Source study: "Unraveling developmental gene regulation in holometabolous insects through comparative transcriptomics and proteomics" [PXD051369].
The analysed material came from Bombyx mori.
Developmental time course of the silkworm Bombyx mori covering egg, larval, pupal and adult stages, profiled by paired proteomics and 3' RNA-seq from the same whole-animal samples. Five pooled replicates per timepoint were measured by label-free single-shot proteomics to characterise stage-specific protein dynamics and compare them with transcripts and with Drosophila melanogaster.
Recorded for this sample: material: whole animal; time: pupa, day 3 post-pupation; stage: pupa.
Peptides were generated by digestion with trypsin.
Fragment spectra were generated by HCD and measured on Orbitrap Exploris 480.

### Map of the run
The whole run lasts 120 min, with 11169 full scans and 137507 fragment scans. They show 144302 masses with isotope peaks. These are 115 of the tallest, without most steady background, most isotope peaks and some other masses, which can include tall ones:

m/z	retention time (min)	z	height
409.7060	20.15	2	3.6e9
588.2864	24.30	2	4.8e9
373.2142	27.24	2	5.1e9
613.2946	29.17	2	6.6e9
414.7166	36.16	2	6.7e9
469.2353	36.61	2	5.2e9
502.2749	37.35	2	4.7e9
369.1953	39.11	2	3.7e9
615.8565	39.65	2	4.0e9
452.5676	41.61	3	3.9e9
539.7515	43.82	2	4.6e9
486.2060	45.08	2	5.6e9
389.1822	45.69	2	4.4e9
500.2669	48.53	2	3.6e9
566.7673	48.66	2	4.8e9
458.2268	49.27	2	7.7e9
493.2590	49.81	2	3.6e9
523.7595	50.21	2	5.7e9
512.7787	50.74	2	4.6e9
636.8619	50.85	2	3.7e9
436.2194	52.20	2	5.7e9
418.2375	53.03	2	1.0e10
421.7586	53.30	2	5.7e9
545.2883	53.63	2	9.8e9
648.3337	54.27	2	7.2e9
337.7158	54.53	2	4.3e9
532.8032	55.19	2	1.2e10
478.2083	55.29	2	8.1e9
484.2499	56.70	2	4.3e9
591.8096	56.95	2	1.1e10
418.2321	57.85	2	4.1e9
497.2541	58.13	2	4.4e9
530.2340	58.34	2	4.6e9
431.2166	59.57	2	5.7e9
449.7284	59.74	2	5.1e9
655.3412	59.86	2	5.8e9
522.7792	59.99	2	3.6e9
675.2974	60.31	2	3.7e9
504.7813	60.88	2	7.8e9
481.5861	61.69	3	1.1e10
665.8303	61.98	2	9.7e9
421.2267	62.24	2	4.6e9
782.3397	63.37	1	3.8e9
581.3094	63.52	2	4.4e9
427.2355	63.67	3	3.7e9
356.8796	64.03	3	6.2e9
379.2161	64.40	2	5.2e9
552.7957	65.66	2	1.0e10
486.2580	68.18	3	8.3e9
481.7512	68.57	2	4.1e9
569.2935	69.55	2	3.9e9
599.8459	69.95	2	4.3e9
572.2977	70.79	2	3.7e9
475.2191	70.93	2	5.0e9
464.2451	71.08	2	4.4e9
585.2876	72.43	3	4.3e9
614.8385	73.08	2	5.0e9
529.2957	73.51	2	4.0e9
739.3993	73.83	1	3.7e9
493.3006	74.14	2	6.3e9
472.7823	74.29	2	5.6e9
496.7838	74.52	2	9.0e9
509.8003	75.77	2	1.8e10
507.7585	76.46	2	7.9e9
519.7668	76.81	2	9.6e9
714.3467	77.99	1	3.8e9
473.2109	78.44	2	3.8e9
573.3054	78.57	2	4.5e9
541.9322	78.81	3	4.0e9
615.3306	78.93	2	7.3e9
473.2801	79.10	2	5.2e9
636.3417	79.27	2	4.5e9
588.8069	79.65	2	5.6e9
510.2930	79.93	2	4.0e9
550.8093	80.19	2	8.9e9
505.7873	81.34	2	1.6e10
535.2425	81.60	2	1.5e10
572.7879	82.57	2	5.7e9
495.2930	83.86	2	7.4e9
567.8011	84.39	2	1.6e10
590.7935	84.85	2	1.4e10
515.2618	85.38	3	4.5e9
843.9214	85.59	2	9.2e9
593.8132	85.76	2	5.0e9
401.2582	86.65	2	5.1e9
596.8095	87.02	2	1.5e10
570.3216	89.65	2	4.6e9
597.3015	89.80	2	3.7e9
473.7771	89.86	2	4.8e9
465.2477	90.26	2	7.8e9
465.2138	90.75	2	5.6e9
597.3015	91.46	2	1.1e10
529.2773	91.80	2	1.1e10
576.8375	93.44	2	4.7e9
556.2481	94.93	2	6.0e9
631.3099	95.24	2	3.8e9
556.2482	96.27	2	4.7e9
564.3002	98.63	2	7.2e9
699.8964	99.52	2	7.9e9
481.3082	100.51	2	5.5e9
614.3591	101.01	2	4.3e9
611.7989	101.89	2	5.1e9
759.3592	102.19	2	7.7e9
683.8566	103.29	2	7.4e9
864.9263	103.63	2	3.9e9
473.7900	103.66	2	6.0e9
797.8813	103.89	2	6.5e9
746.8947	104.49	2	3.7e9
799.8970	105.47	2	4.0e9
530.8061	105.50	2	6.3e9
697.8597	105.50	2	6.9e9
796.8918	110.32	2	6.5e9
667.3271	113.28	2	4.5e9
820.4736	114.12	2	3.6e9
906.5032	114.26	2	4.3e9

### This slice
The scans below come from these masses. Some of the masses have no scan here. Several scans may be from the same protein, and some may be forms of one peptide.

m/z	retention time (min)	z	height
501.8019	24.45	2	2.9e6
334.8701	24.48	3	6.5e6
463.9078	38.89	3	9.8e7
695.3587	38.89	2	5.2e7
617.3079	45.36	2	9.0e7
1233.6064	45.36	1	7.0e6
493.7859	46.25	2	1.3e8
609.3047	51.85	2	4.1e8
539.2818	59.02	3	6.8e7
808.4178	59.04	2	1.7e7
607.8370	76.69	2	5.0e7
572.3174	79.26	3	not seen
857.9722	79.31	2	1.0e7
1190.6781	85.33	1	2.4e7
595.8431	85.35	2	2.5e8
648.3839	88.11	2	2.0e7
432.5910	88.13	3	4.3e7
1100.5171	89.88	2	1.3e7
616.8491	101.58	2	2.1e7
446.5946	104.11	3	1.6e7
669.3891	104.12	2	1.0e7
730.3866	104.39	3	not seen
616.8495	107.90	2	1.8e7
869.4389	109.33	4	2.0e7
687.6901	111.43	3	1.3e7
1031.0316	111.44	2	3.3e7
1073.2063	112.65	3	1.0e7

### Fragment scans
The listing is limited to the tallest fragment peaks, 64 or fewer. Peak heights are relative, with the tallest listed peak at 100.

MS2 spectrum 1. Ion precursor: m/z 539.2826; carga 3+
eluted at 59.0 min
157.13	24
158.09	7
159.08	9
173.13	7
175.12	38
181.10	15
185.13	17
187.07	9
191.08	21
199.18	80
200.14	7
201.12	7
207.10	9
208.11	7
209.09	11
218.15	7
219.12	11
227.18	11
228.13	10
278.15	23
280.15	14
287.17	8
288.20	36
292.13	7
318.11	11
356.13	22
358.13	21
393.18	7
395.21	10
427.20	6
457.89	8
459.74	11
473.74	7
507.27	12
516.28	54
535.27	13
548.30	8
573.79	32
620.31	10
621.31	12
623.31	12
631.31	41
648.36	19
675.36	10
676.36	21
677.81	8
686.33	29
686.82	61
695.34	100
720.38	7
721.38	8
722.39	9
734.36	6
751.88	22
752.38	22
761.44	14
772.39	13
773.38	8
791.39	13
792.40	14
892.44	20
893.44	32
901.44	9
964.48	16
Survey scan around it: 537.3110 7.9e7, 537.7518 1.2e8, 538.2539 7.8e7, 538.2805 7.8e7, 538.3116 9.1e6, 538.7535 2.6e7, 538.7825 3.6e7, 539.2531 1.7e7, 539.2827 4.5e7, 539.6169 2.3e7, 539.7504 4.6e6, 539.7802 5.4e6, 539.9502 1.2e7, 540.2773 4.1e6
Fragment matches: 175.12 (y1 +R) | 288.20 (y2 +L) | 287.17 (y4++ +RE) | 395.21 (y6++ +SE) | 459.74 (y7++ +E) | 516.28 (y8++ +L) | 573.79 (y9++ +D) | 631.31 (y10++ +D) | 695.34 (y11++ +Q) | 751.88 (y12++ +I) | 227.18 (b2 +LI) | 158.09 (y1-NH3) | 772.39 (y6-NH3) | 901.44 (y7-NH3) | 686.33 (y11-H2O++) | 686.82 (y11-NH3++) | 199.18 (a2) | 752.38 (y12++ 13C)
ID: LIQDDLESERELR
Probability correct: 0.99

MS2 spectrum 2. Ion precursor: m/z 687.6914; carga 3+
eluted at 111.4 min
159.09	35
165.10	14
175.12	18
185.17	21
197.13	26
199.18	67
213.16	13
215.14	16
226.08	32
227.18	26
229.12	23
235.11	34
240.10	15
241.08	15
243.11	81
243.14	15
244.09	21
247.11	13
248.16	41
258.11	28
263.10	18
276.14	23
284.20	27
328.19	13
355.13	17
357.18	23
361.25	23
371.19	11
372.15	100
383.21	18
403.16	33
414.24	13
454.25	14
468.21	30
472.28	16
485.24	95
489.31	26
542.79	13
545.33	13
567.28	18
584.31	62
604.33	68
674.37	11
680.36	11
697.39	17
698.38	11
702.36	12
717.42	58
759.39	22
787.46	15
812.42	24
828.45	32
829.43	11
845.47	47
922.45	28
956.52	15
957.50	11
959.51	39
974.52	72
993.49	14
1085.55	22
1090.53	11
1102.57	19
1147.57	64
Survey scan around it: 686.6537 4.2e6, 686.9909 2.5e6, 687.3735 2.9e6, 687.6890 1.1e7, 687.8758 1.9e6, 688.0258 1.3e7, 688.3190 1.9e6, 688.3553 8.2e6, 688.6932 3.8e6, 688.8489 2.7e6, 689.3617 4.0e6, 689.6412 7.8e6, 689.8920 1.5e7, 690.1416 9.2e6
Fragment matches: 248.16 (y2 +TK) | 361.25 (y3 +L) | 489.31 (y4 +Q) | 604.33 (y5 +D) | 717.42 (y6 +I) | 845.47 (y7 +Q) | 974.52 (y8 +E) | 1102.57 (y9 +Q) | 243.11 (b2 +NQ) | 372.15 (b3 +E) | 485.24 (b4 +I) | 584.31 (b5 +V) | 697.39 (b6 +I) | 812.42 (b7 +D) | 472.28 (y4-NH3) | 828.45 (y7-NH3) | 414.24 (y7-H2O++) | 956.52 (y8-H2O) | 957.50 (y8-NH3) | 1085.55 (y9-NH3) | 542.79 (y9-H2O++) | 226.08 (b2-NH3) | 355.13 (b3-NH3) | 468.21 (b4-NH3) | 567.28 (b5-NH3) | 680.36 (b6-NH3) | 185.17 (int(IV-CO)) | 197.13 (int(LT-H2O)) | 213.16 (int(IV)) | 215.14 (int(LT)) | 229.12 (int(ID)) | 235.11 (int(DF-CO)) | 240.10 (int(QE-H2O)) | 243.14 (int(EI)) | 244.09 (int(DQ)) | 258.11 (int(QE)) | 263.10 (int(DF)) | 276.14 (int(FQ)) | 328.19 (int(VID)) | 357.18 (int(QID)) | 371.19 (int(QEI))
ID: NQEIVIDFQEQIDQLTK
Probability correct: 0.99

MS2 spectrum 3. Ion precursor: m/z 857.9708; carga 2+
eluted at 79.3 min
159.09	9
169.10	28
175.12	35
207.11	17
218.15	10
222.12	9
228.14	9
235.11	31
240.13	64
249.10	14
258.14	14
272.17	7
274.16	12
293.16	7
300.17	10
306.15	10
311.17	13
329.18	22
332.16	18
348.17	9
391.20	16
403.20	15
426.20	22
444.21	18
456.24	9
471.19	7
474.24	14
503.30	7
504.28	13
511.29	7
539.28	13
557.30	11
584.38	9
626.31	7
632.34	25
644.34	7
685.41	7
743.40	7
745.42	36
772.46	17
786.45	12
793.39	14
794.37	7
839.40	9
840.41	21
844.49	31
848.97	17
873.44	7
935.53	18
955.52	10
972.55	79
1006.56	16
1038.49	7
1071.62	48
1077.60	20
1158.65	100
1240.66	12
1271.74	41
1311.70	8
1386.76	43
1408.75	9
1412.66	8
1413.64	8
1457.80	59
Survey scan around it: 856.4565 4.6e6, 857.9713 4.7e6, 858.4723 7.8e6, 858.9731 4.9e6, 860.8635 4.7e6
Fragment matches: 175.12 (y1 +R) | 391.20 (y3 +SE) | 504.28 (y4 +L) | 632.34 (y5 +Q) | 745.42 (y6 +I) | 844.49 (y7 +V) | 972.55 (y8 +Q) | 1071.62 (y9 +V) | 1158.65 (y10 +S) | 1271.74 (y11 +L) | 1386.76 (y12 +D) | 1457.80 (y13 +A) | 258.14 (b2 +EK) | 329.18 (b3 +A) | 444.21 (b4 +D) | 557.30 (b5 +L) | 644.34 (b6 +S) | 743.40 (b7 +V) | 955.52 (y8-NH3) | 240.13 (b2-H2O) | 311.17 (b3-H2O) | 426.20 (b4-H2O) | 539.28 (b5-H2O) | 626.31 (b6-H2O) | 848.97 (parent-H2O++) | 228.14 (int(VQ))
ID: EKADLSVQVIQLSER
Probability correct: 0.99

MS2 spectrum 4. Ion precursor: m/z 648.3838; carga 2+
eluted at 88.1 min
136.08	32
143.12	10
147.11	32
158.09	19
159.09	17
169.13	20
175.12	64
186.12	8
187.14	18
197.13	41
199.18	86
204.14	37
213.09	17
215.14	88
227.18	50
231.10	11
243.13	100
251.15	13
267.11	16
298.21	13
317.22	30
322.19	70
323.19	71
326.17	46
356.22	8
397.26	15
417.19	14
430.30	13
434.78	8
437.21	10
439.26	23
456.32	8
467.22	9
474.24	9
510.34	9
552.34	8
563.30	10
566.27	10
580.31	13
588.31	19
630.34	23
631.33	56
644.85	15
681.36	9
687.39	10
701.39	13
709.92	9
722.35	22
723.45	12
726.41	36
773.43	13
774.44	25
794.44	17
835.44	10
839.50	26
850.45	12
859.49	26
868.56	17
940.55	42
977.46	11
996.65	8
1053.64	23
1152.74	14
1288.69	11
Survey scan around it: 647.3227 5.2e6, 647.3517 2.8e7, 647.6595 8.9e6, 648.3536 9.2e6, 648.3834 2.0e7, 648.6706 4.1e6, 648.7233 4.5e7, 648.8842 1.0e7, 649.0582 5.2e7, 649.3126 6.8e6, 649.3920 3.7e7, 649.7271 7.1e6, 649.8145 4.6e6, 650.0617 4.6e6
Fragment matches: 147.11 (y1 +K) | 397.26 (y3 +HI) | 510.34 (y4 +L) | 726.41 (y6 +SE) | 839.50 (y7 +I) | 940.55 (y8 +T) | 1053.64 (y9 +I) | 243.13 (b2 +LE) | 356.22 (b3 +I) | 439.26 (b4-H2O) | 552.34 (b5-H2O) | 215.14 (a2) | 467.22 (int(SELH))
ID: LEITISELHIK
Probability correct: 0.99
Probably mixed in: LLAVEHEGVKPDILILGK/3 at m/z 648.72, with 204.14 (y2) | 227.18 (b2) | 298.21 (b3) | 317.22 (y3) | 430.30 (y4) | 996.65 (y9) | 1152.74 (y11) | 1288.69 (b12)

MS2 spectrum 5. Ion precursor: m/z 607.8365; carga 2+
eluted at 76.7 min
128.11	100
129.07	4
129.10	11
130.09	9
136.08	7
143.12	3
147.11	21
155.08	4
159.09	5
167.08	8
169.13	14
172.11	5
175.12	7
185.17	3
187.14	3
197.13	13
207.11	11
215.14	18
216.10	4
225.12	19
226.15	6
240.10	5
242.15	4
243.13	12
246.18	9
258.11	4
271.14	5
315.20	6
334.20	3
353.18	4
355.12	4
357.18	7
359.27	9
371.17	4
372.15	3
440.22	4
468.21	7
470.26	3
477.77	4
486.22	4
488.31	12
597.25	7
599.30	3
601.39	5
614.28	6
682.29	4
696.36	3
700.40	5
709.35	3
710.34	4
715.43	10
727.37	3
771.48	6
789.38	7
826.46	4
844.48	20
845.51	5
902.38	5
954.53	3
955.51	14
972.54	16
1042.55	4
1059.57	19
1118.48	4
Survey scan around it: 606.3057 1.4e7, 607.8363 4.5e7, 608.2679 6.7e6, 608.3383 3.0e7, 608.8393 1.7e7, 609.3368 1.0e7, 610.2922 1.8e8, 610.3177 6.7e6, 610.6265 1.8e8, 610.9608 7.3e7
Fragment matches: 147.11 (y1 +K) | 246.18 (y2 +V) | 359.27 (y3 +L) | 488.31 (y4 +E) | 601.39 (y5 +I) | 715.43 (y6 +N) | 844.48 (y7 +E) | 972.54 (y8 +Q) | 1059.57 (y9 +S) | 243.13 (b2 +[Acetyl]-LS) | 614.28 (b5 +QEN) | 129.10 (y1-H2O) | 130.09 (y1-NH3) | 826.46 (y7-H2O) | 954.53 (y8-H2O) | 955.51 (y8-NH3) | 477.77 (y8-H2O++) | 1042.55 (y9-NH3) | 225.12 (b2-H2O) | 353.18 (b3-H2O) | 597.25 (b5-NH3) | 709.35 (b6-H2O) | 710.34 (b6-NH3) | 128.11 (a1) | 215.14 (a2) | 216.10 (int(SQ)) | 240.10 (int(QE-H2O)) | 258.11 (int(QE)) | 357.18 (int(ENI)) | 372.15 (int(QEN)) | 486.22 (int(ENIE))
ID: [Acetyl]-LSQENIELVK
Probability correct: 0.80
Other contenders: something unlisted (0.20)

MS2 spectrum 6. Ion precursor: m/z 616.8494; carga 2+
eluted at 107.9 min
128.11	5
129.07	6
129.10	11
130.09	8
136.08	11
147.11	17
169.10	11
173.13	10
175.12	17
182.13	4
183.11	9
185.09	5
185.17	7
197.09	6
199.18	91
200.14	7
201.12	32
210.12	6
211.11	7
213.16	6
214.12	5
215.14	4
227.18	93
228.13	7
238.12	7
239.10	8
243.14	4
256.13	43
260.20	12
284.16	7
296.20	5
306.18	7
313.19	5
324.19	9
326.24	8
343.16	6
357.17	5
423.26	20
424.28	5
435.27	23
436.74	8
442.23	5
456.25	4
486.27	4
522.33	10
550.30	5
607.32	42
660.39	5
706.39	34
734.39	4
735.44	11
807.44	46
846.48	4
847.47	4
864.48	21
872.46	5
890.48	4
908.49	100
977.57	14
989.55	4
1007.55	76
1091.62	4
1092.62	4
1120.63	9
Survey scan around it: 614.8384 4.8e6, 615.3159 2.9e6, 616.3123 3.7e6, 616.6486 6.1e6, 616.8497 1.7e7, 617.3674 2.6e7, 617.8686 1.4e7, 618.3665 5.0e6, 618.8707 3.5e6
Fragment matches: 147.11 (y1 +K) | 260.20 (y2 +L) | 423.26 (y3 +Y) | 522.33 (y4 +V) | 735.44 (y6 +NV) | 864.48 (y7 +E) | 977.57 (y8 +I) | 1091.62 (y9 +N) | 256.13 (b2 +[Acetyl]-VN) | 129.10 (y1-H2O) | 130.09 (y1-NH3) | 846.48 (y7-H2O) | 238.12 (b2-H2O) | 239.10 (b2-NH3) | 228.13 (a2) | 313.19 (int(NVV)) | 343.16 (int(ENV)) | 442.23 (int(ENVV)) | 456.25 (int(IENV)) | 136.08 (Y immonium) | 1092.62 (y9 13C)
ID: [Acetyl]-VNIENVVYLK
Probability correct: 0.80
Other contenders: something unlisted (0.20)

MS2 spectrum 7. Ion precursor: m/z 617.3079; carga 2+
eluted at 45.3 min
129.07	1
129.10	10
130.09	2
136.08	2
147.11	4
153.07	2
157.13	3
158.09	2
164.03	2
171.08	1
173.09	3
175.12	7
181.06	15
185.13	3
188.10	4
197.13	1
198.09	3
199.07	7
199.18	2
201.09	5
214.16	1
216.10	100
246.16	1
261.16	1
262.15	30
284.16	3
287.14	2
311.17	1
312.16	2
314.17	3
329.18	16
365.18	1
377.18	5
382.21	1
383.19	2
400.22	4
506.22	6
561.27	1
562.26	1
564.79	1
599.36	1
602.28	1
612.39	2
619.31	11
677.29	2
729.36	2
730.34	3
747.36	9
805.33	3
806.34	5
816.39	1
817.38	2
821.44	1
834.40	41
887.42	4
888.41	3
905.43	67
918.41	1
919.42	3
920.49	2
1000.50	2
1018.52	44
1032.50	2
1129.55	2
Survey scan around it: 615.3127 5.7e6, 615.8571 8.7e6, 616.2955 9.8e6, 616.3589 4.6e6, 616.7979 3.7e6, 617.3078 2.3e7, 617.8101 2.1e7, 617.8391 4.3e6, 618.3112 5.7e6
Fragment matches: 175.12 (y1 +R) | 262.15 (y2 +S) | 377.18 (y3 +D) | 506.22 (y4 +E) | 619.31 (y5 +L) | 747.36 (y6 +Q) | 834.40 (y7 +S) | 905.43 (y8 +A) | 1018.52 (y9 +I) | 216.10 (b2 +SQ) | 329.18 (b3 +I) | 400.22 (b4 +A) | 158.09 (y1-NH3) | 602.28 (y5-NH3) | 729.36 (y6-H2O) | 730.34 (y6-NH3) | 365.18 (y6-H2O++) | 816.39 (y7-H2O) | 887.42 (y8-H2O) | 888.41 (y8-NH3) | 1000.50 (y9-H2O) | 1129.55 (y10-NH3) | 564.79 (y10-H2O++) | 198.09 (b2-H2O) | 199.07 (b2-NH3) | 311.17 (b3-H2O) | 312.16 (b3-NH3) | 382.21 (b4-H2O) | 383.19 (b4-NH3) | 188.10 (a2) | 157.13 (int(IA-CO)) | 185.13 (int(IA)) | 287.14 (int(ASQ))
ID: SQIASQLEDSR
Probability correct: 0.99

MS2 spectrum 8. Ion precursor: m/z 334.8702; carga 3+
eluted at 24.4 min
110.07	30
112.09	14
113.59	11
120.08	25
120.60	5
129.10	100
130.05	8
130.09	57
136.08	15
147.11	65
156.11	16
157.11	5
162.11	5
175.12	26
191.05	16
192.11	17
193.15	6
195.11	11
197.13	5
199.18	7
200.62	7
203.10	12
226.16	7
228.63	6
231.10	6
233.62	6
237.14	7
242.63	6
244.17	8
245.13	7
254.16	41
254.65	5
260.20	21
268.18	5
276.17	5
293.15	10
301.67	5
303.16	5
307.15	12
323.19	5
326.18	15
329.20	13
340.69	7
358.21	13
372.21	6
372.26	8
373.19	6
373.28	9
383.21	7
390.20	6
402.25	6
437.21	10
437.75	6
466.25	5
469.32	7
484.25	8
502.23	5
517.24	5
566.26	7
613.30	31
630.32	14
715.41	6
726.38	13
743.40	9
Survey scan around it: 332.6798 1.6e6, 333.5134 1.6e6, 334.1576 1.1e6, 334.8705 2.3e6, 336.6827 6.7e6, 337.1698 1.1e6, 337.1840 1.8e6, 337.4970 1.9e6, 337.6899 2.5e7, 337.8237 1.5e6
Fragment matches: 147.11 (y1 +K) | 260.20 (y2 +L) | 373.28 (y3 +L) | 437.75 (y7++) | 200.62 (b3++ +KRD) | 630.32 (b5 +TE) | 743.40 (b6 +L) | 372.21 (b6++) | 129.10 (y1-H2O) | 130.09 (y1-NH3) | 268.18 (b2-NH3) | 383.21 (b3-NH3) | 192.11 (b3-NH3++) | 484.25 (b4-NH3) | 242.63 (b4-NH3++) | 613.30 (b5-NH3) | 307.15 (b5-NH3++) | 726.38 (b6-NH3) | 715.41 (a6) | 329.20 (parent-NH3+++) | 502.23 (int(RDTE)) | 112.09 (R-NH3 immonium)
ID: KRDTELLK
Probability correct: 0.99

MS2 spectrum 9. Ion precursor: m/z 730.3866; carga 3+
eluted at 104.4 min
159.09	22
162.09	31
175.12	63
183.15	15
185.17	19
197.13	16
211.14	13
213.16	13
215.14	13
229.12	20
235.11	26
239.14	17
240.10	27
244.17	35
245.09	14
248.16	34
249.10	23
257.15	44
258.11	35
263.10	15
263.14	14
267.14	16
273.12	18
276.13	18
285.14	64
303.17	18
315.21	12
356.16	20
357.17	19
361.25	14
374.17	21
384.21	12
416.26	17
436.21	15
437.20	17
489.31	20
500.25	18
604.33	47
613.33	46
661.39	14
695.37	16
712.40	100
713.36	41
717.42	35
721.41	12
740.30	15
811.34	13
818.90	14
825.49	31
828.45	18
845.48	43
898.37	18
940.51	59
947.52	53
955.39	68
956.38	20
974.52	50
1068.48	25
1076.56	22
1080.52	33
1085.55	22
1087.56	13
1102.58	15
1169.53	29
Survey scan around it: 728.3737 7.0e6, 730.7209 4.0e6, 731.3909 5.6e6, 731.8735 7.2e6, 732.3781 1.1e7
Relative to scan 2, this peptide measures about 128.09 Da heavier. Shared peaks include that scan's y2, y3, y4, y5, y6, y7, y8 and y9. Moved by the same mass: scan 2's b3 to 500.25 (b4 here), b4 to 613.33 (b5 here), b5 to 712.40 (b6 here), b6 to 825.49 (b7 here), b7 to 940.51 (b8 here).
Fragment matches: 248.16 (y2 +TK) | 361.25 (y3 +L) | 489.31 (y4 +Q) | 604.33 (y5 +D) | 717.42 (y6 +I) | 845.48 (y7 +Q) | 974.52 (y8 +E) | 1102.58 (y9 +Q) | 500.25 (b4) | 613.33 (b5 +I) | 712.40 (b6 +V) | 825.49 (b7 +I) | 940.51 (b8 +D) | 828.45 (y7-NH3) | 1085.55 (y9-NH3) | 695.37 (b6-NH3)
ID: KNQEIVIDFQEQIDQLTK
Probability correct: 0.99

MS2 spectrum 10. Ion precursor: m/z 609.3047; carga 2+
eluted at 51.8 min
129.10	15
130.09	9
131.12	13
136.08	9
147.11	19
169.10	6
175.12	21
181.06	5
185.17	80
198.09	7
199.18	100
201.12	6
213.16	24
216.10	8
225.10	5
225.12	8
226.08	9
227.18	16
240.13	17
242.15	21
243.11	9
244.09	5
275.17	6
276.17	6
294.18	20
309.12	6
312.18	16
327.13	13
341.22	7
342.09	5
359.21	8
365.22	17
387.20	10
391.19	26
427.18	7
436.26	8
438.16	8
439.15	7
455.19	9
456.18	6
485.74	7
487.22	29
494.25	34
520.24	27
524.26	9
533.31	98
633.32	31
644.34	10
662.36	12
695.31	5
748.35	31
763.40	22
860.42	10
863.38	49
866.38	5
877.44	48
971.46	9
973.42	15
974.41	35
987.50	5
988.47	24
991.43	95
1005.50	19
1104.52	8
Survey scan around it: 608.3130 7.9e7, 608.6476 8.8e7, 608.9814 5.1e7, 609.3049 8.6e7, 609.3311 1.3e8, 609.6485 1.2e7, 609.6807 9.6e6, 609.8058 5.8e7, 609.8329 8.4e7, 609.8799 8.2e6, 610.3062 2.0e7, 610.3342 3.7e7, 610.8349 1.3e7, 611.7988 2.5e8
Fragment matches: 175.12 (y1 +R) | 391.19 (y3 +SE) | 520.24 (y4 +E) | 633.32 (y5 +L) | 748.35 (y6 +D) | 863.38 (y7 +D) | 991.43 (y8 +Q) | 1104.52 (y9 +I) | 227.18 (b2 +LI) | 973.42 (y8-H2O) | 974.41 (y8-NH3) | 487.22 (y8-H2O++) | 199.18 (a2)
ID: LIQDDLESER
Probability correct: 0.99
Probably mixed in: VLQNTEPAAFK/2 at m/z 609.33, with 147.11 (y1) | 213.16 (b2) | 294.18 (y2) | 341.22 (b3) | 365.22 (y3) | 436.26 (y4) | 533.31 (y5) | 662.36 (y6) | 763.40 (y7) | 877.44 (y8) | 1005.50 (y9)

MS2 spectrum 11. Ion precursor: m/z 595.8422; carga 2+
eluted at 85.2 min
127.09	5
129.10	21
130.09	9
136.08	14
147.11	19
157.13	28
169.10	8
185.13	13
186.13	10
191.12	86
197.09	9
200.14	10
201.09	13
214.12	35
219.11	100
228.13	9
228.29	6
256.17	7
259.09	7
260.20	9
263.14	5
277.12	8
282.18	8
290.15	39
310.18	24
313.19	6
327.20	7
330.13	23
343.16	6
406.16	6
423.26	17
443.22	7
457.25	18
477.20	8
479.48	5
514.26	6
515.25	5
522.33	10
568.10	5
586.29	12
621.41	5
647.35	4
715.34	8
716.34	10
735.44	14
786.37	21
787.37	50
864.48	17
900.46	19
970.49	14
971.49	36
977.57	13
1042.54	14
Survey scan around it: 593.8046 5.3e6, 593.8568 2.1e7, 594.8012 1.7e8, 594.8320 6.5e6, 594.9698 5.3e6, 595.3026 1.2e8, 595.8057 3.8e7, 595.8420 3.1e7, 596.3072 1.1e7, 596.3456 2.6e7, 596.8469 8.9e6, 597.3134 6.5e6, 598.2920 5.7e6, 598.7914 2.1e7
Fragment matches: 147.11 (y1 +K) | 260.20 (y2 +L) | 423.26 (y3 +Y) | 522.33 (y4 +V) | 621.41 (y5 +V) | 735.44 (y6 +N) | 864.48 (y7 +E) | 977.57 (y8 +I) | 214.12 (b2 +VN) | 327.20 (b3 +I) | 129.10 (y1-H2O) | 130.09 (y1-NH3) | 197.09 (b2-NH3) | 310.18 (b3-NH3) | 186.13 (a2) | 313.19 (int(NVV)) | 343.16 (int(ENV)) | 136.08 (Y immonium)
ID: VNIENVVYLK
Probability correct: 0.99
Probably mixed in: FAAIAEEFYK/2 at m/z 594.80, with 219.11 (b2) | 290.15 (b3) | 457.25 (y3) | 586.29 (y4) | 715.34 (y5) | 786.37 (y6) | 970.49 (y8)

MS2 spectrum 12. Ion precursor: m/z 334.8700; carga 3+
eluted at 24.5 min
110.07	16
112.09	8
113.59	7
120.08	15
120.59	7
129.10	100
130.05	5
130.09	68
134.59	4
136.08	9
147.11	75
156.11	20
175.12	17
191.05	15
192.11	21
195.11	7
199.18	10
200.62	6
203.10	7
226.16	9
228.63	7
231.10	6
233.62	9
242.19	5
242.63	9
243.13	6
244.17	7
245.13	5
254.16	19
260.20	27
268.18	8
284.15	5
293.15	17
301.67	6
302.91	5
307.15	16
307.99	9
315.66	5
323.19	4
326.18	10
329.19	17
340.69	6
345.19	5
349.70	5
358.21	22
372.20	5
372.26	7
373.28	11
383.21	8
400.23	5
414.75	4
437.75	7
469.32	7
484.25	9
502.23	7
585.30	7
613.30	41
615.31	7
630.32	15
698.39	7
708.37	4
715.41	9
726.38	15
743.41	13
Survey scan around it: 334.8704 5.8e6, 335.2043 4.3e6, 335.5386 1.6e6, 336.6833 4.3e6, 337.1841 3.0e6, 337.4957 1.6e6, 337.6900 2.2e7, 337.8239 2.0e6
The same precursor as scan 8 and at about the same time. Shared peaks include scan 8's b3++, b5, b6, b6++, y1, y2, y3 and y7++.
Fragment matches: 147.11 (y1 +K) | 260.20 (y2 +L) | 373.28 (y3 +L) | 437.75 (y7++) | 400.23 (b3 +KRD) | 200.62 (b3++) | 630.32 (b5 +TE) | 315.66 (b5++) | 743.41 (b6 +L) | 372.20 (b6++) | 129.10 (y1-H2O) | 130.09 (y1-NH3) | 242.19 (y2-H2O) | 268.18 (b2-NH3) | 134.59 (b2-NH3++) | 383.21 (b3-NH3) | 192.11 (b3-NH3++) | 484.25 (b4-NH3) | 242.63 (b4-NH3++) | 613.30 (b5-NH3) | 307.15 (b5-NH3++) | 726.38 (b6-NH3) | 715.41 (a6) | 329.19 (parent-NH3+++) | 203.10 (int(TE-CO)) | 231.10 (int(TE)) | 243.13 (int(EL)) | 502.23 (int(RDTE)) | 112.09 (R-NH3 immonium)
ID: KRDTELLK
Probability correct: 0.99

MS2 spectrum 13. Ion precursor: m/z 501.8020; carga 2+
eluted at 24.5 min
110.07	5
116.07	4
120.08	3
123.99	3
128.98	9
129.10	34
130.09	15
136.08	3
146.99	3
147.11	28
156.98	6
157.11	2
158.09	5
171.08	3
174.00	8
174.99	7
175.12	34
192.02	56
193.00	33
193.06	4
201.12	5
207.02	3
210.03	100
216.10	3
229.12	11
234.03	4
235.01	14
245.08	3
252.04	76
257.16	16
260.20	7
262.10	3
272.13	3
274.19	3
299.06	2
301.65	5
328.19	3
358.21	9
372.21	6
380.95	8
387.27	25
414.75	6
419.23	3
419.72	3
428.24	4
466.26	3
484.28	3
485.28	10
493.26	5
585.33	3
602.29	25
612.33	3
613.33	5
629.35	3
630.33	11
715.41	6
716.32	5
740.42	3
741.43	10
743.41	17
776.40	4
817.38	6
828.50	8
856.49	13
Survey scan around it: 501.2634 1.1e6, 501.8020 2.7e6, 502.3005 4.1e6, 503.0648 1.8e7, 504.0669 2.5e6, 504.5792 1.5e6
Same neutral mass as scan 8, in a different charge state and at about the same time. The peaks in common include scan 8's b5, b6, b6++, y1 and y2.
Fragment matches: 147.11 (y1 +K) | 260.20 (y2 +L) | 630.33 (b5) | 743.41 (b6 +L) | 372.21 (b6++) | 856.49 (b7 +L) | 129.10 (y1-H2O) | 130.09 (y1-NH3) | 715.41 (a6) | 828.50 (a7)
ID: KRDTELLK
Probability correct: 0.90

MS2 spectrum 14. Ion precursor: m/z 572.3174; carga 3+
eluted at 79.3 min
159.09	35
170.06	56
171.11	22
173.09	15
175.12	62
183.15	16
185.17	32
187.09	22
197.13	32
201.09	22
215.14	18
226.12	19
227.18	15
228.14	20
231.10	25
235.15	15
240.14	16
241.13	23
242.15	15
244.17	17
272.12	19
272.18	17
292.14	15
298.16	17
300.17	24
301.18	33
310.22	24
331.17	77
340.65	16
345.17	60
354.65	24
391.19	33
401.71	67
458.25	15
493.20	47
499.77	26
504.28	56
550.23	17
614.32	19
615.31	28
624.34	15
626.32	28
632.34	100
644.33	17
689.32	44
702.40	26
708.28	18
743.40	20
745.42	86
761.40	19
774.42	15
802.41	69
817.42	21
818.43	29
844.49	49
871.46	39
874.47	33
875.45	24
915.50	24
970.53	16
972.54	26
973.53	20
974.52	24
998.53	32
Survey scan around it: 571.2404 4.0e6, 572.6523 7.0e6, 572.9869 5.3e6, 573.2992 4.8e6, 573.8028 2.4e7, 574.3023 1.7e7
Same neutral mass as scan 3, in a different charge state and at about the same time. Recurring here: that scan's b7, y1, y3, y4, y5, y6, y7 and y8.
Fragment matches: 175.12 (y1 +R) | 391.19 (y3 +SE) | 504.28 (y4 +L) | 632.34 (y5 +Q) | 745.42 (y6 +I) | 844.49 (y7 +V) | 972.54 (y8 +Q) | 644.33 (b6) | 743.40 (b7 +V) | 871.46 (b8 +Q) | 970.53 (b9 +V) | 614.32 (y5-H2O) | 615.31 (y5-NH3) | 240.14 (b2-H2O) | 626.32 (b6-H2O)
ID: EKADLSVQVIQLSER
Probability correct: 0.99

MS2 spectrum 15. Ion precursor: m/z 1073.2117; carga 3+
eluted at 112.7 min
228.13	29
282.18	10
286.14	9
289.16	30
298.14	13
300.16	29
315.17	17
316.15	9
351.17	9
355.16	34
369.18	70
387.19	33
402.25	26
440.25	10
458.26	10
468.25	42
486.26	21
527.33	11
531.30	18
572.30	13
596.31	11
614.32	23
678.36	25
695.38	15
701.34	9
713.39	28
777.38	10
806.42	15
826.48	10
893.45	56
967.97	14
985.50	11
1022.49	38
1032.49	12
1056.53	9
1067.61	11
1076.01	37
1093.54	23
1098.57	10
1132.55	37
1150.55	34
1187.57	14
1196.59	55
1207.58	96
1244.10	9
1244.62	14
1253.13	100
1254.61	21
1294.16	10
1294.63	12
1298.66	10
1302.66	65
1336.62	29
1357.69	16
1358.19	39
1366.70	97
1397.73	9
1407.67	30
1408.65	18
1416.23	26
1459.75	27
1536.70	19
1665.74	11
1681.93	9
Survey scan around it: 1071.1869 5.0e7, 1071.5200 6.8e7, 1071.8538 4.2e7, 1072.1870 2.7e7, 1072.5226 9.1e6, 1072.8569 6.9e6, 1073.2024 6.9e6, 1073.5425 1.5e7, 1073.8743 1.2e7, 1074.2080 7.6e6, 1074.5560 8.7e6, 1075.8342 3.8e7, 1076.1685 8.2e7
Fragment matches: 289.16 (y2 +NR) | 402.25 (y3 +I) | 531.30 (y4 +E) | 678.36 (y5 +F) | 806.42 (y6 +Q) | 893.45 (y7 +S) | 1022.49 (y8 +E) | 1093.54 (y9 +A) | 1150.55 (y10 +G) | 1207.58 (y11 +G) | 1336.62 (y12 +E) | 1407.67 (y13 +A) | 1536.70 (y14 +E) | 1665.74 (y15 +E) | 967.97 (y17++ +RL) | 1032.49 (y18++ +E) | 1076.01 (y19++ +S) | 1132.55 (y20++ +L) | 1196.59 (y21++ +Q) | 1253.13 (y22++ +I) | 1302.66 (y23++ +V) | 1366.70 (y24++ +Q) | 1416.23 (y25++ +V) | 1459.75 (y26++ +S) | 300.16 (b3 +ADL) | 387.19 (b4 +S) | 486.26 (b5 +V) | 614.32 (b6 +Q) | 713.39 (b7 +V) | 826.48 (b8 +I) | 1067.61 (b10 +QL) | 1681.93 (b15) | 1098.57 (b21++) | 1187.57 (y21-H2O++) | 1244.10 (y22-H2O++) | 1244.62 (y22-NH3++) | 1294.16 (y23-NH3++) | 1357.69 (y24-H2O++) | 1358.19 (y24-NH3++) | 369.18 (b4-H2O) | 468.25 (b5-H2O) | 596.31 (b6-H2O) | 695.38 (b7-H2O) | 458.26 (a5) | 228.13 (int(VQ)) | 298.14 (int(DLS-H2O)) | 315.17 (int(SVQ)) | 316.15 (int(DLS))
ID: ADLSVQVIQLSERLEEAEGGAESQFEINR
Probability correct: 0.90

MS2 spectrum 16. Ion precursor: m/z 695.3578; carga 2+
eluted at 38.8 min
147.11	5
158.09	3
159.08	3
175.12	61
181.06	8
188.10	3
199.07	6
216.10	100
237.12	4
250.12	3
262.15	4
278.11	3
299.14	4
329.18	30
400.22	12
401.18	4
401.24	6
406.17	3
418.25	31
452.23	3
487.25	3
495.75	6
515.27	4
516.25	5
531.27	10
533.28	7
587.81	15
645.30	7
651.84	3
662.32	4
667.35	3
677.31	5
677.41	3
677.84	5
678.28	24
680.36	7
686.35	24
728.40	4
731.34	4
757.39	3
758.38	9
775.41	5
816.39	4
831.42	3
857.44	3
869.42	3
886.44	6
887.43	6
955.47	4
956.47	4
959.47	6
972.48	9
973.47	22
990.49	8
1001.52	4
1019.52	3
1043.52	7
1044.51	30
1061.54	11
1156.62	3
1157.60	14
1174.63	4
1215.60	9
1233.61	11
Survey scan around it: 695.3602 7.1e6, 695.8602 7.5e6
Relative to scan 7, this peptide measures about 156.10 Da heavier. Recurring here: scan 7's b2, b3, b4 and y1. Moved by the same mass: scan 7's y2 to 418.25 (y3 here), y3 to 533.28 (y4 here), y4 to 662.32 (y5 here), y5 to 775.41 (y6 here), y7 to 990.49 (y8 here).
Fragment matches: 175.12 (y1 +R) | 418.25 (y3 +SR) | 533.28 (y4 +D) | 662.32 (y5 +E) | 775.41 (y6 +L) | 452.23 (y7++ +Q) | 990.49 (y8 +S) | 495.75 (y8++) | 1061.54 (y9 +A) | 531.27 (y9++) | 1174.63 (y10 +I) | 587.81 (y10++) | 651.84 (y11++ +Q) | 216.10 (b2 +SQ) | 329.18 (b3 +I) | 400.22 (b4 +A) | 487.25 (b5 +S) | 728.40 (b7 +QL) | 857.44 (b8 +E) | 972.48 (b9 +D) | 1215.60 (b11 +SR) | 158.09 (y1-NH3) | 515.27 (y4-H2O) | 516.25 (y4-NH3) | 645.30 (y5-NH3) | 757.39 (y6-H2O) | 758.38 (y6-NH3) | 886.44 (y7-NH3) | 973.47 (y8-NH3) | 1043.52 (y9-H2O) | 1044.51 (y9-NH3) | 1156.62 (y10-H2O) | 1157.60 (y10-NH3) | 199.07 (b2-NH3) | 188.10 (a2) | 686.35 (parent-H2O++) | 159.08 (int(AS))
ID: SQIASQLEDSRR
Probability correct: 0.99

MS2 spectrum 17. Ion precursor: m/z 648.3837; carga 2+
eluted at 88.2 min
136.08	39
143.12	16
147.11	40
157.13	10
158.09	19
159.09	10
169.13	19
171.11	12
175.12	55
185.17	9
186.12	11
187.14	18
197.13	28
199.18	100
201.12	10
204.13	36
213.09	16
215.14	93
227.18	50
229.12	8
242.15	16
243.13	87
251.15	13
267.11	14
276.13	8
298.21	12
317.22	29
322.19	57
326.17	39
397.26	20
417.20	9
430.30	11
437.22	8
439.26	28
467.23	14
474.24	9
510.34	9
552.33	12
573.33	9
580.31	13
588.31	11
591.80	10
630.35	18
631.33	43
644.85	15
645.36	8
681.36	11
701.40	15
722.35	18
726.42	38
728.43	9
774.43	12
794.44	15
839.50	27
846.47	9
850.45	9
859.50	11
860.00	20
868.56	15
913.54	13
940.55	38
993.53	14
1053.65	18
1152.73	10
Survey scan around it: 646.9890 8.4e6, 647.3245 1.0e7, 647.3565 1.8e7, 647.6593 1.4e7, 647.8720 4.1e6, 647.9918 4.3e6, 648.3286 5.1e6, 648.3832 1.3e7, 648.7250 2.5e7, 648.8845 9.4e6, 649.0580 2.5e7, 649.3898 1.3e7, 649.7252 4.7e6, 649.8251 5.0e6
The same precursor as scan 4 and at about the same time. The peaks in common include scan 4's b2, y1, y3, y4, y6, y7, y8 and y9.
Fragment matches: 147.11 (y1 +K) | 397.26 (y3 +HI) | 510.34 (y4 +L) | 726.42 (y6 +SE) | 839.50 (y7 +I) | 940.55 (y8 +T) | 1053.65 (y9 +I) | 243.13 (b2 +LE) | 439.26 (b4-H2O) | 215.14 (a2) | 467.23 (int(SELH))
ID: LEITISELHIK
Probability correct: 0.99
Probably mixed in: LLAVEHEGVKPDILILGK/3 at m/z 648.72, with 204.13 (y2) | 227.18 (b2) | 298.21 (b3) | 317.22 (y3) | 430.30 (y4) | 1152.73 (y11)

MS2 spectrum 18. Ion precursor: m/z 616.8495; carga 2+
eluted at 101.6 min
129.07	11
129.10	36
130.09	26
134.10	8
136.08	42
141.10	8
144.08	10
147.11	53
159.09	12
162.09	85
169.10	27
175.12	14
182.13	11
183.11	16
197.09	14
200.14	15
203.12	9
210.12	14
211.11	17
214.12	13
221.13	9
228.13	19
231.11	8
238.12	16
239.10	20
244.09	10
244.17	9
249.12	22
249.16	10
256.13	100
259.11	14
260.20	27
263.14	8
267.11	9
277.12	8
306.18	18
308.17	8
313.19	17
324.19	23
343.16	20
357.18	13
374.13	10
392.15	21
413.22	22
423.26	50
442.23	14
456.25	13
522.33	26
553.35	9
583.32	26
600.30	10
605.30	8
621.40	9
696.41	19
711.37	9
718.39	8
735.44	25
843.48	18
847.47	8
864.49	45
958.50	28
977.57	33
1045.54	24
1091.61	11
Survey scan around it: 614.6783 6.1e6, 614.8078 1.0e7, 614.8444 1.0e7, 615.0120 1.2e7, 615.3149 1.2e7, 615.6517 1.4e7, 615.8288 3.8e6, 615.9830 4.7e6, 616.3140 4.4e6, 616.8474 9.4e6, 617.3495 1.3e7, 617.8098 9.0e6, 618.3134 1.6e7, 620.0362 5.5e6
Compared with scan 11, this peptide measures about 42.01 Da heavier. Recurring here: that scan's y1, y2, y3, y4, y5, y6, y7 and y8. Shifted by that mass: scan 11's b2 to 256.13.
Fragment matches: 147.11 (y1 +K) | 260.20 (y2 +L) | 423.26 (y3 +Y) | 522.33 (y4 +V) | 621.40 (y5 +V) | 735.44 (y6 +N) | 864.49 (y7 +E) | 977.57 (y8 +I) | 1091.61 (y9 +N) | 256.13 (b2 +[Acetyl]-VN) | 711.37 (b6) | 129.10 (y1-H2O) | 130.09 (y1-NH3) | 238.12 (b2-H2O) | 239.10 (b2-NH3) | 228.13 (a2) | 214.12 (int(NV)) | 244.09 (int(EN)) | 263.14 (int(VY)) | 313.19 (int(NVV)) | 343.16 (int(ENV)) | 357.18 (int(NIE)) | 442.23 (int(ENVV)) | 456.25 (int(IENV)) | 136.08 (Y immonium)
ID: [Acetyl]-VNIENVVYLK
Probability correct: 0.75
Other contenders: something unlisted (0.25)

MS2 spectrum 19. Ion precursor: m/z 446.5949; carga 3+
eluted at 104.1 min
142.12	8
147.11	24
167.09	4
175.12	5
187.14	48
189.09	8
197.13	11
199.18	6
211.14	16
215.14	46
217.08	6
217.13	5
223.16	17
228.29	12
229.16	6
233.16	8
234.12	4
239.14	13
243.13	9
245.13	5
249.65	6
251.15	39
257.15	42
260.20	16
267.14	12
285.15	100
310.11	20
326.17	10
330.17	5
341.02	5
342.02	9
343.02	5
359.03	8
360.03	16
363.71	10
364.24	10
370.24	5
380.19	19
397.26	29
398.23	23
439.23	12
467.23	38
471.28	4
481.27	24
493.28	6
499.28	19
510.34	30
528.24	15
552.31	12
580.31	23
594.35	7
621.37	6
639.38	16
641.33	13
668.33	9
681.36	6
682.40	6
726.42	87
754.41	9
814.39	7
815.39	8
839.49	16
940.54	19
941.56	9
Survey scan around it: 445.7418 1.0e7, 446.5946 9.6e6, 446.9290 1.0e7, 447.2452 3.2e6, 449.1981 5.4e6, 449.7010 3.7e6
Compared with scan 4, the neutral mass is about 42.01 Da heavier. The peaks in common include that scan's y1, y3, y4, y6, y7 and y8. Shifted by that mass: that scan's b2 to 285.15, b3 to 398.23.
Fragment matches: 147.11 (y1 +K) | 260.20 (y2 +I) | 397.26 (y3 +H) | 510.34 (y4 +L) | 639.38 (y5 +E) | 726.42 (y6 +S) | 363.71 (y6++) | 839.49 (y7 +I) | 940.54 (y8 +T) | 285.15 (b2 +[Acetyl]-LE) | 398.23 (b3 +I) | 499.28 (b4 +T) | 621.37 (y5-H2O) | 267.14 (b2-H2O) | 481.27 (b4-H2O) | 594.35 (b5-H2O) | 257.15 (a2) | 370.24 (a3) | 471.28 (a4) | 187.14 (int(IT-CO)) | 189.09 (int(SE-CO)) | 197.13 (int(IT-H2O)) | 215.14 (int(IT)) | 217.08 (int(SE)) | 223.16 (int(LH-CO)) | 243.13 (int(EI)) | 251.15 (int(LH)) | 364.24 (int(LHI)) | 380.19 (int(ELH)) | 467.23 (int(SELH))
ID: [Acetyl]-LEITISELHIK
Probability correct: 0.85
Other contenders: something unlisted (0.15)

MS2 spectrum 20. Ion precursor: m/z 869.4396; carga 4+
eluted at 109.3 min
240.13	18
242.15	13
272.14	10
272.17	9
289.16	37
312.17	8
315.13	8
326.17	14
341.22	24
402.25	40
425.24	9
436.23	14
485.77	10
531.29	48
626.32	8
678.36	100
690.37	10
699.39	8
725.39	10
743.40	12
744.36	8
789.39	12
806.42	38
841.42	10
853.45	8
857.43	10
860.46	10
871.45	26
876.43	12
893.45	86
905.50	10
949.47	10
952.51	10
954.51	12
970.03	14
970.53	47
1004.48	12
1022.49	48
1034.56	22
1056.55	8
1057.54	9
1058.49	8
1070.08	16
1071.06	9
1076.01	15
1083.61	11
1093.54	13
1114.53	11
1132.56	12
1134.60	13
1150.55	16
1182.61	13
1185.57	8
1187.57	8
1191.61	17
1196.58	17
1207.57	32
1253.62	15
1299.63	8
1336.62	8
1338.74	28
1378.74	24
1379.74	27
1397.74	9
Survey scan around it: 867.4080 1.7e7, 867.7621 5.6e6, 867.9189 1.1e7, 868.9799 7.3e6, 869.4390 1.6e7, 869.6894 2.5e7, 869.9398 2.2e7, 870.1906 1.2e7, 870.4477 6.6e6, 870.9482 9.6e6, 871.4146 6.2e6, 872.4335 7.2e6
Relative to scan 15, the neutral mass is about 257.12 Da heavier. Recurring here: scan 15's y8, y9, y10, y11, y12, y19++, y20++ and y21++. Shifted by that mass: scan 15's b7 to 970.53 (b9 here), b8 to 1083.61 (b10 here).
Fragment matches: 289.16 (y2 +NR) | 402.25 (y3 +I) | 531.29 (y4 +E) | 678.36 (y5 +F) | 806.42 (y6 +Q) | 893.45 (y7 +S) | 1022.49 (y8 +E) | 1093.54 (y9 +A) | 1150.55 (y10 +G) | 1207.57 (y11 +G) | 1336.62 (y12 +E) | 1076.01 (y19++) | 1132.56 (y20++ +L) | 1196.58 (y21++ +Q) | 743.40 (b7) | 871.45 (b8 +Q) | 436.23 (b8++) | 970.53 (b9 +V) | 485.77 (b9++) | 1083.61 (b10 +I) | 905.50 (b16++) | 970.03 (b17++ +E) | 1034.56 (b18++ +E) | 1070.08 (b19++ +A) | 1134.60 (b20++ +E) | 1191.61 (b22++ +GG) | 272.14 (y2-NH3) | 789.39 (y6-NH3) | 876.43 (y7-NH3) | 1004.48 (y8-H2O) | 1187.57 (y21-H2O++) | 240.13 (b2-H2O) | 626.32 (b6-H2O) | 725.39 (b7-H2O) | 853.45 (b8-H2O) | 952.51 (b9-H2O) | 1182.61 (b22-H2O++) | 242.15 (int(IQ)) | 315.13 (int(AEGG)) | 341.22 (int(QVI))
ID: EKADLSVQVIQLSERLEEAEGGAESQFEINR
Probability correct: 0.99

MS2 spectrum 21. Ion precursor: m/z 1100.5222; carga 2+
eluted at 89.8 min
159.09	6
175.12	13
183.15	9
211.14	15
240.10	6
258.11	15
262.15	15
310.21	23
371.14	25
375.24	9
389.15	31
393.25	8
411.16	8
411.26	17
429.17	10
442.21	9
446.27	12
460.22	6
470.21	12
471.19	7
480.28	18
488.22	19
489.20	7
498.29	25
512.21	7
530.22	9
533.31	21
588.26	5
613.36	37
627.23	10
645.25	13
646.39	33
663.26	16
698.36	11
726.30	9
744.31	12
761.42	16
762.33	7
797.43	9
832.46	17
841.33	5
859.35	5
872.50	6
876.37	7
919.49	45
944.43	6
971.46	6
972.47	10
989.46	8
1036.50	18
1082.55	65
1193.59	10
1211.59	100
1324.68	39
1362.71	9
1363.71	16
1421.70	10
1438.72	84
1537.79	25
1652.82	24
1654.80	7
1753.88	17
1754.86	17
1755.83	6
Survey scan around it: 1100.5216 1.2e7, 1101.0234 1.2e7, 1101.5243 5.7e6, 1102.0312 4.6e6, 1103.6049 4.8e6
Fragment matches: 175.12 (y1 +R) | 262.15 (y2 +S) | 375.24 (y3 +L) | 446.27 (y4 +A) | 533.31 (y5 +S) | 646.39 (y6 +L) | 761.42 (y7 +D) | 832.46 (y8 +A) | 919.49 (y9 +S) | 1082.55 (y10 +Y) | 1211.59 (y11 +E) | 1324.68 (y12 +I) | 1438.72 (y13 +N) | 1537.79 (y14 +V) | 1652.82 (y15 +D) | 1753.88 (y16 +T) | 663.26 (b8) | 762.33 (b9 +V) | 876.37 (b10 +N) | 989.46 (b11 +I) | 1193.59 (y11-H2O) | 1421.70 (y13-NH3) | 429.17 (b6-H2O) | 530.22 (b7-H2O) | 645.25 (b8-H2O) | 744.31 (b9-H2O) | 859.35 (b10-NH3)
ID: SSGGGTTDVNIEYSADLSALSR
Probability correct: 0.99

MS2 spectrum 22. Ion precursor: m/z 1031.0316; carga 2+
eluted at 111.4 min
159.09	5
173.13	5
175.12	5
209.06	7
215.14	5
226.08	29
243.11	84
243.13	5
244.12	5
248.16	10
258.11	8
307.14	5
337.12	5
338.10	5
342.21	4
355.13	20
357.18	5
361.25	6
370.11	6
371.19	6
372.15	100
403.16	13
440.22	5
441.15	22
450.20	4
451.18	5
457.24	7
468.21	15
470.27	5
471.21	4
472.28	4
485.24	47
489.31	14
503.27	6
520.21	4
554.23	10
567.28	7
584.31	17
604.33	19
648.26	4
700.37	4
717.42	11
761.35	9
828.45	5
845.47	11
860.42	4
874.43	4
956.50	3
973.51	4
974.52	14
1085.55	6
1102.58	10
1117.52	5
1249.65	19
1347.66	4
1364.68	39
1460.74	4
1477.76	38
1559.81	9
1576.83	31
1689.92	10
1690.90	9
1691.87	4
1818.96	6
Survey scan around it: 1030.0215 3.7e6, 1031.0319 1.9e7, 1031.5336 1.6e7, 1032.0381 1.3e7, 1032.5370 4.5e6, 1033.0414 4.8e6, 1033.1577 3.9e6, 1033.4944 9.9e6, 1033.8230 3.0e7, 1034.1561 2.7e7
Same neutral mass as scan 2, in a different charge state and at about the same time. The peaks in common include that scan's y2, y3, y4, y5, y6, y7, y8 and y9.
Fragment matches: 248.16 (y2 +TK) | 361.25 (y3 +L) | 489.31 (y4 +Q) | 604.33 (y5 +D) | 717.42 (y6 +I) | 845.47 (y7 +Q) | 974.52 (y8 +E) | 1102.58 (y9 +Q) | 1249.65 (y10 +F) | 1364.68 (y11 +D) | 1477.76 (y12 +I) | 1576.83 (y13 +V) | 1689.92 (y14 +I) | 1818.96 (y15 +E) | 243.11 (b2 +NQ) | 372.15 (b3 +E) | 485.24 (b4 +I) | 584.31 (b5 +V) | 828.45 (y7-NH3) | 1085.55 (y9-NH3) | 1347.66 (y11-NH3) | 1460.74 (y12-NH3) | 1559.81 (y13-NH3) | 226.08 (b2-NH3) | 355.13 (b3-NH3) | 468.21 (b4-NH3) | 567.28 (b5-NH3) | 457.24 (a4) | 215.14 (int(LT)) | 243.13 (int(EI)) | 258.11 (int(QE)) | 357.18 (int(QID)) | 371.19 (int(QEI)) | 470.27 (int(QEIV)) | 520.21 (int(DFQE))
ID: NQEIVIDFQEQIDQLTK
Probability correct: 0.99

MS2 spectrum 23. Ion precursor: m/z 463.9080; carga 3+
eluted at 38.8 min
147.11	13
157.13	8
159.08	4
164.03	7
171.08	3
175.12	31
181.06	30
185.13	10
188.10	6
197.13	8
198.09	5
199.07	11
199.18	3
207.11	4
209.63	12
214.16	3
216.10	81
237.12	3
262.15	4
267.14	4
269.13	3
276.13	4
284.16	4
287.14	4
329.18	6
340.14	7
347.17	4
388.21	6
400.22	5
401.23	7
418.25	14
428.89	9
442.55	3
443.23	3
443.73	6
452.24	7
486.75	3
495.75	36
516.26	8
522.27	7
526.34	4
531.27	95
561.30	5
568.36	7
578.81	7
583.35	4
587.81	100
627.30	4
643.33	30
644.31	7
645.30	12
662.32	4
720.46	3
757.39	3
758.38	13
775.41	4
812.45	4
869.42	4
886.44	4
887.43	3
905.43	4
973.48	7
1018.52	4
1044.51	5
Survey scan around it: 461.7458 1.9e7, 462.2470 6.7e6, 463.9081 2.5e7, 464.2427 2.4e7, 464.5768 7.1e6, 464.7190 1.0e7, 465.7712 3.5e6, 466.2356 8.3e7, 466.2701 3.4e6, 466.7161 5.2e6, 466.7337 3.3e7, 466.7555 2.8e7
The same neutral mass as scan 16, in a different charge state and at about the same time. The peaks in common include that scan's y1, y3, y5, y6, y7++, y8++, y9++ and y10++.
Fragment matches: 175.12 (y1 +R) | 418.25 (y3 +SR) | 209.63 (y3++) | 267.14 (y4++ +D) | 662.32 (y5 +E) | 775.41 (y6 +L) | 388.21 (y6++) | 452.24 (y7++ +Q) | 495.75 (y8++ +S) | 531.27 (y9++ +A) | 587.81 (y10++ +I) | 216.10 (b2 +SQ) | 329.18 (b3 +I) | 400.22 (b4 +A) | 401.23 (y3-NH3) | 516.26 (y4-NH3) | 644.31 (y5-H2O) | 645.30 (y5-NH3) | 757.39 (y6-H2O) | 758.38 (y6-NH3) | 886.44 (y7-NH3) | 443.73 (y7-NH3++) | 973.48 (y8-NH3) | 486.75 (y8-H2O++) | 1044.51 (y9-NH3) | 522.27 (y9-H2O++) | 578.81 (y10-H2O++) | 643.33 (y11-NH3++) | 198.09 (b2-H2O) | 199.07 (b2-NH3) | 188.10 (a2) | 157.13 (int(IA-CO)) | 159.08 (int(AS)) | 185.13 (int(IA)) | 269.13 (int(ASQ-H2O)) | 287.14 (int(ASQ))
ID: SQIASQLEDSRR
Probability correct: 0.99

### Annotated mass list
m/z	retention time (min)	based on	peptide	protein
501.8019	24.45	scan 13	KRDTELLK	Paramyosin (B3VTP0)
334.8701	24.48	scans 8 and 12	KRDTELLK	Paramyosin (B3VTP0)
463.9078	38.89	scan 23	SQIASQLEDSRR	Paramyosin (B3VTP0)
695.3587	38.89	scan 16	SQIASQLEDSRR	Paramyosin (B3VTP0)
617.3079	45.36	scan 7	SQIASQLEDSR	Paramyosin (B3VTP0)
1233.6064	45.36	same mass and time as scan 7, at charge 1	SQIASQLEDSR	Paramyosin (B3VTP0)
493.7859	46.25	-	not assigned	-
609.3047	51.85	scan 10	LIQDDLESER	Paramyosin (B3VTP0)
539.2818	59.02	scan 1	LIQDDLESERELR	Paramyosin (B3VTP0)
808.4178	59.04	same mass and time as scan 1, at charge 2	LIQDDLESERELR	Paramyosin (B3VTP0)
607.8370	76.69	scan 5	[Acetyl]-LSQENIELVK (uncertain)	Paramyosin (B3VTP0), if the peptide is right
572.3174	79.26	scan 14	EKADLSVQVIQLSER	Paramyosin (B3VTP0)
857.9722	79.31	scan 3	EKADLSVQVIQLSER	Paramyosin (B3VTP0)
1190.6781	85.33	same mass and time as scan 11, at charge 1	VNIENVVYLK	Paramyosin (B3VTP0)
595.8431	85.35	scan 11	VNIENVVYLK	Paramyosin (B3VTP0)
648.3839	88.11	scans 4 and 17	LEITISELHIK	Paramyosin (B3VTP0)
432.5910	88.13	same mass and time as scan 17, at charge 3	LEITISELHIK	Paramyosin (B3VTP0)
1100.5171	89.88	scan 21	SSGGGTTDVNIEYSADLSALSR	Paramyosin (B3VTP0)
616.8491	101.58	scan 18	[Acetyl]-VNIENVVYLK (uncertain)	Paramyosin (B3VTP0), if the peptide is right
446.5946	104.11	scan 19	[Acetyl]-LEITISELHIK	Paramyosin (B3VTP0)
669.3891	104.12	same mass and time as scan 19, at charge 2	[Acetyl]-LEITISELHIK	Paramyosin (B3VTP0)
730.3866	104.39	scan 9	KNQEIVIDFQEQIDQLTK	Paramyosin (B3VTP0)
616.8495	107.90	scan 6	[Acetyl]-VNIENVVYLK (uncertain)	Paramyosin (B3VTP0), if the peptide is right
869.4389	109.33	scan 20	EKADLSVQVIQLSERLEEAEGGAESQFEINR	Paramyosin (B3VTP0)
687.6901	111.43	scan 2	NQEIVIDFQEQIDQLTK	Paramyosin (B3VTP0)
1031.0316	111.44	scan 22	NQEIVIDFQEQIDQLTK	Paramyosin (B3VTP0)
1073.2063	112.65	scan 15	ADLSVQVIQLSERLEEAEGGAESQFEINR	Paramyosin (B3VTP0)

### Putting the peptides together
- Scans 1, 2, 3, 4, 7, 8, 9, 10, 11, 12, 13, 14, 15, 16, 17, 19, 20, 21, 22 and 23: 13 peptides of Paramyosin (100174848, B3VTP0). These scans cover residues 14-35, 42-54, 60-98, 120-137, 177-187 and 221-242 of its 878 residues. Scans 5, 6 and 18 may belong here too.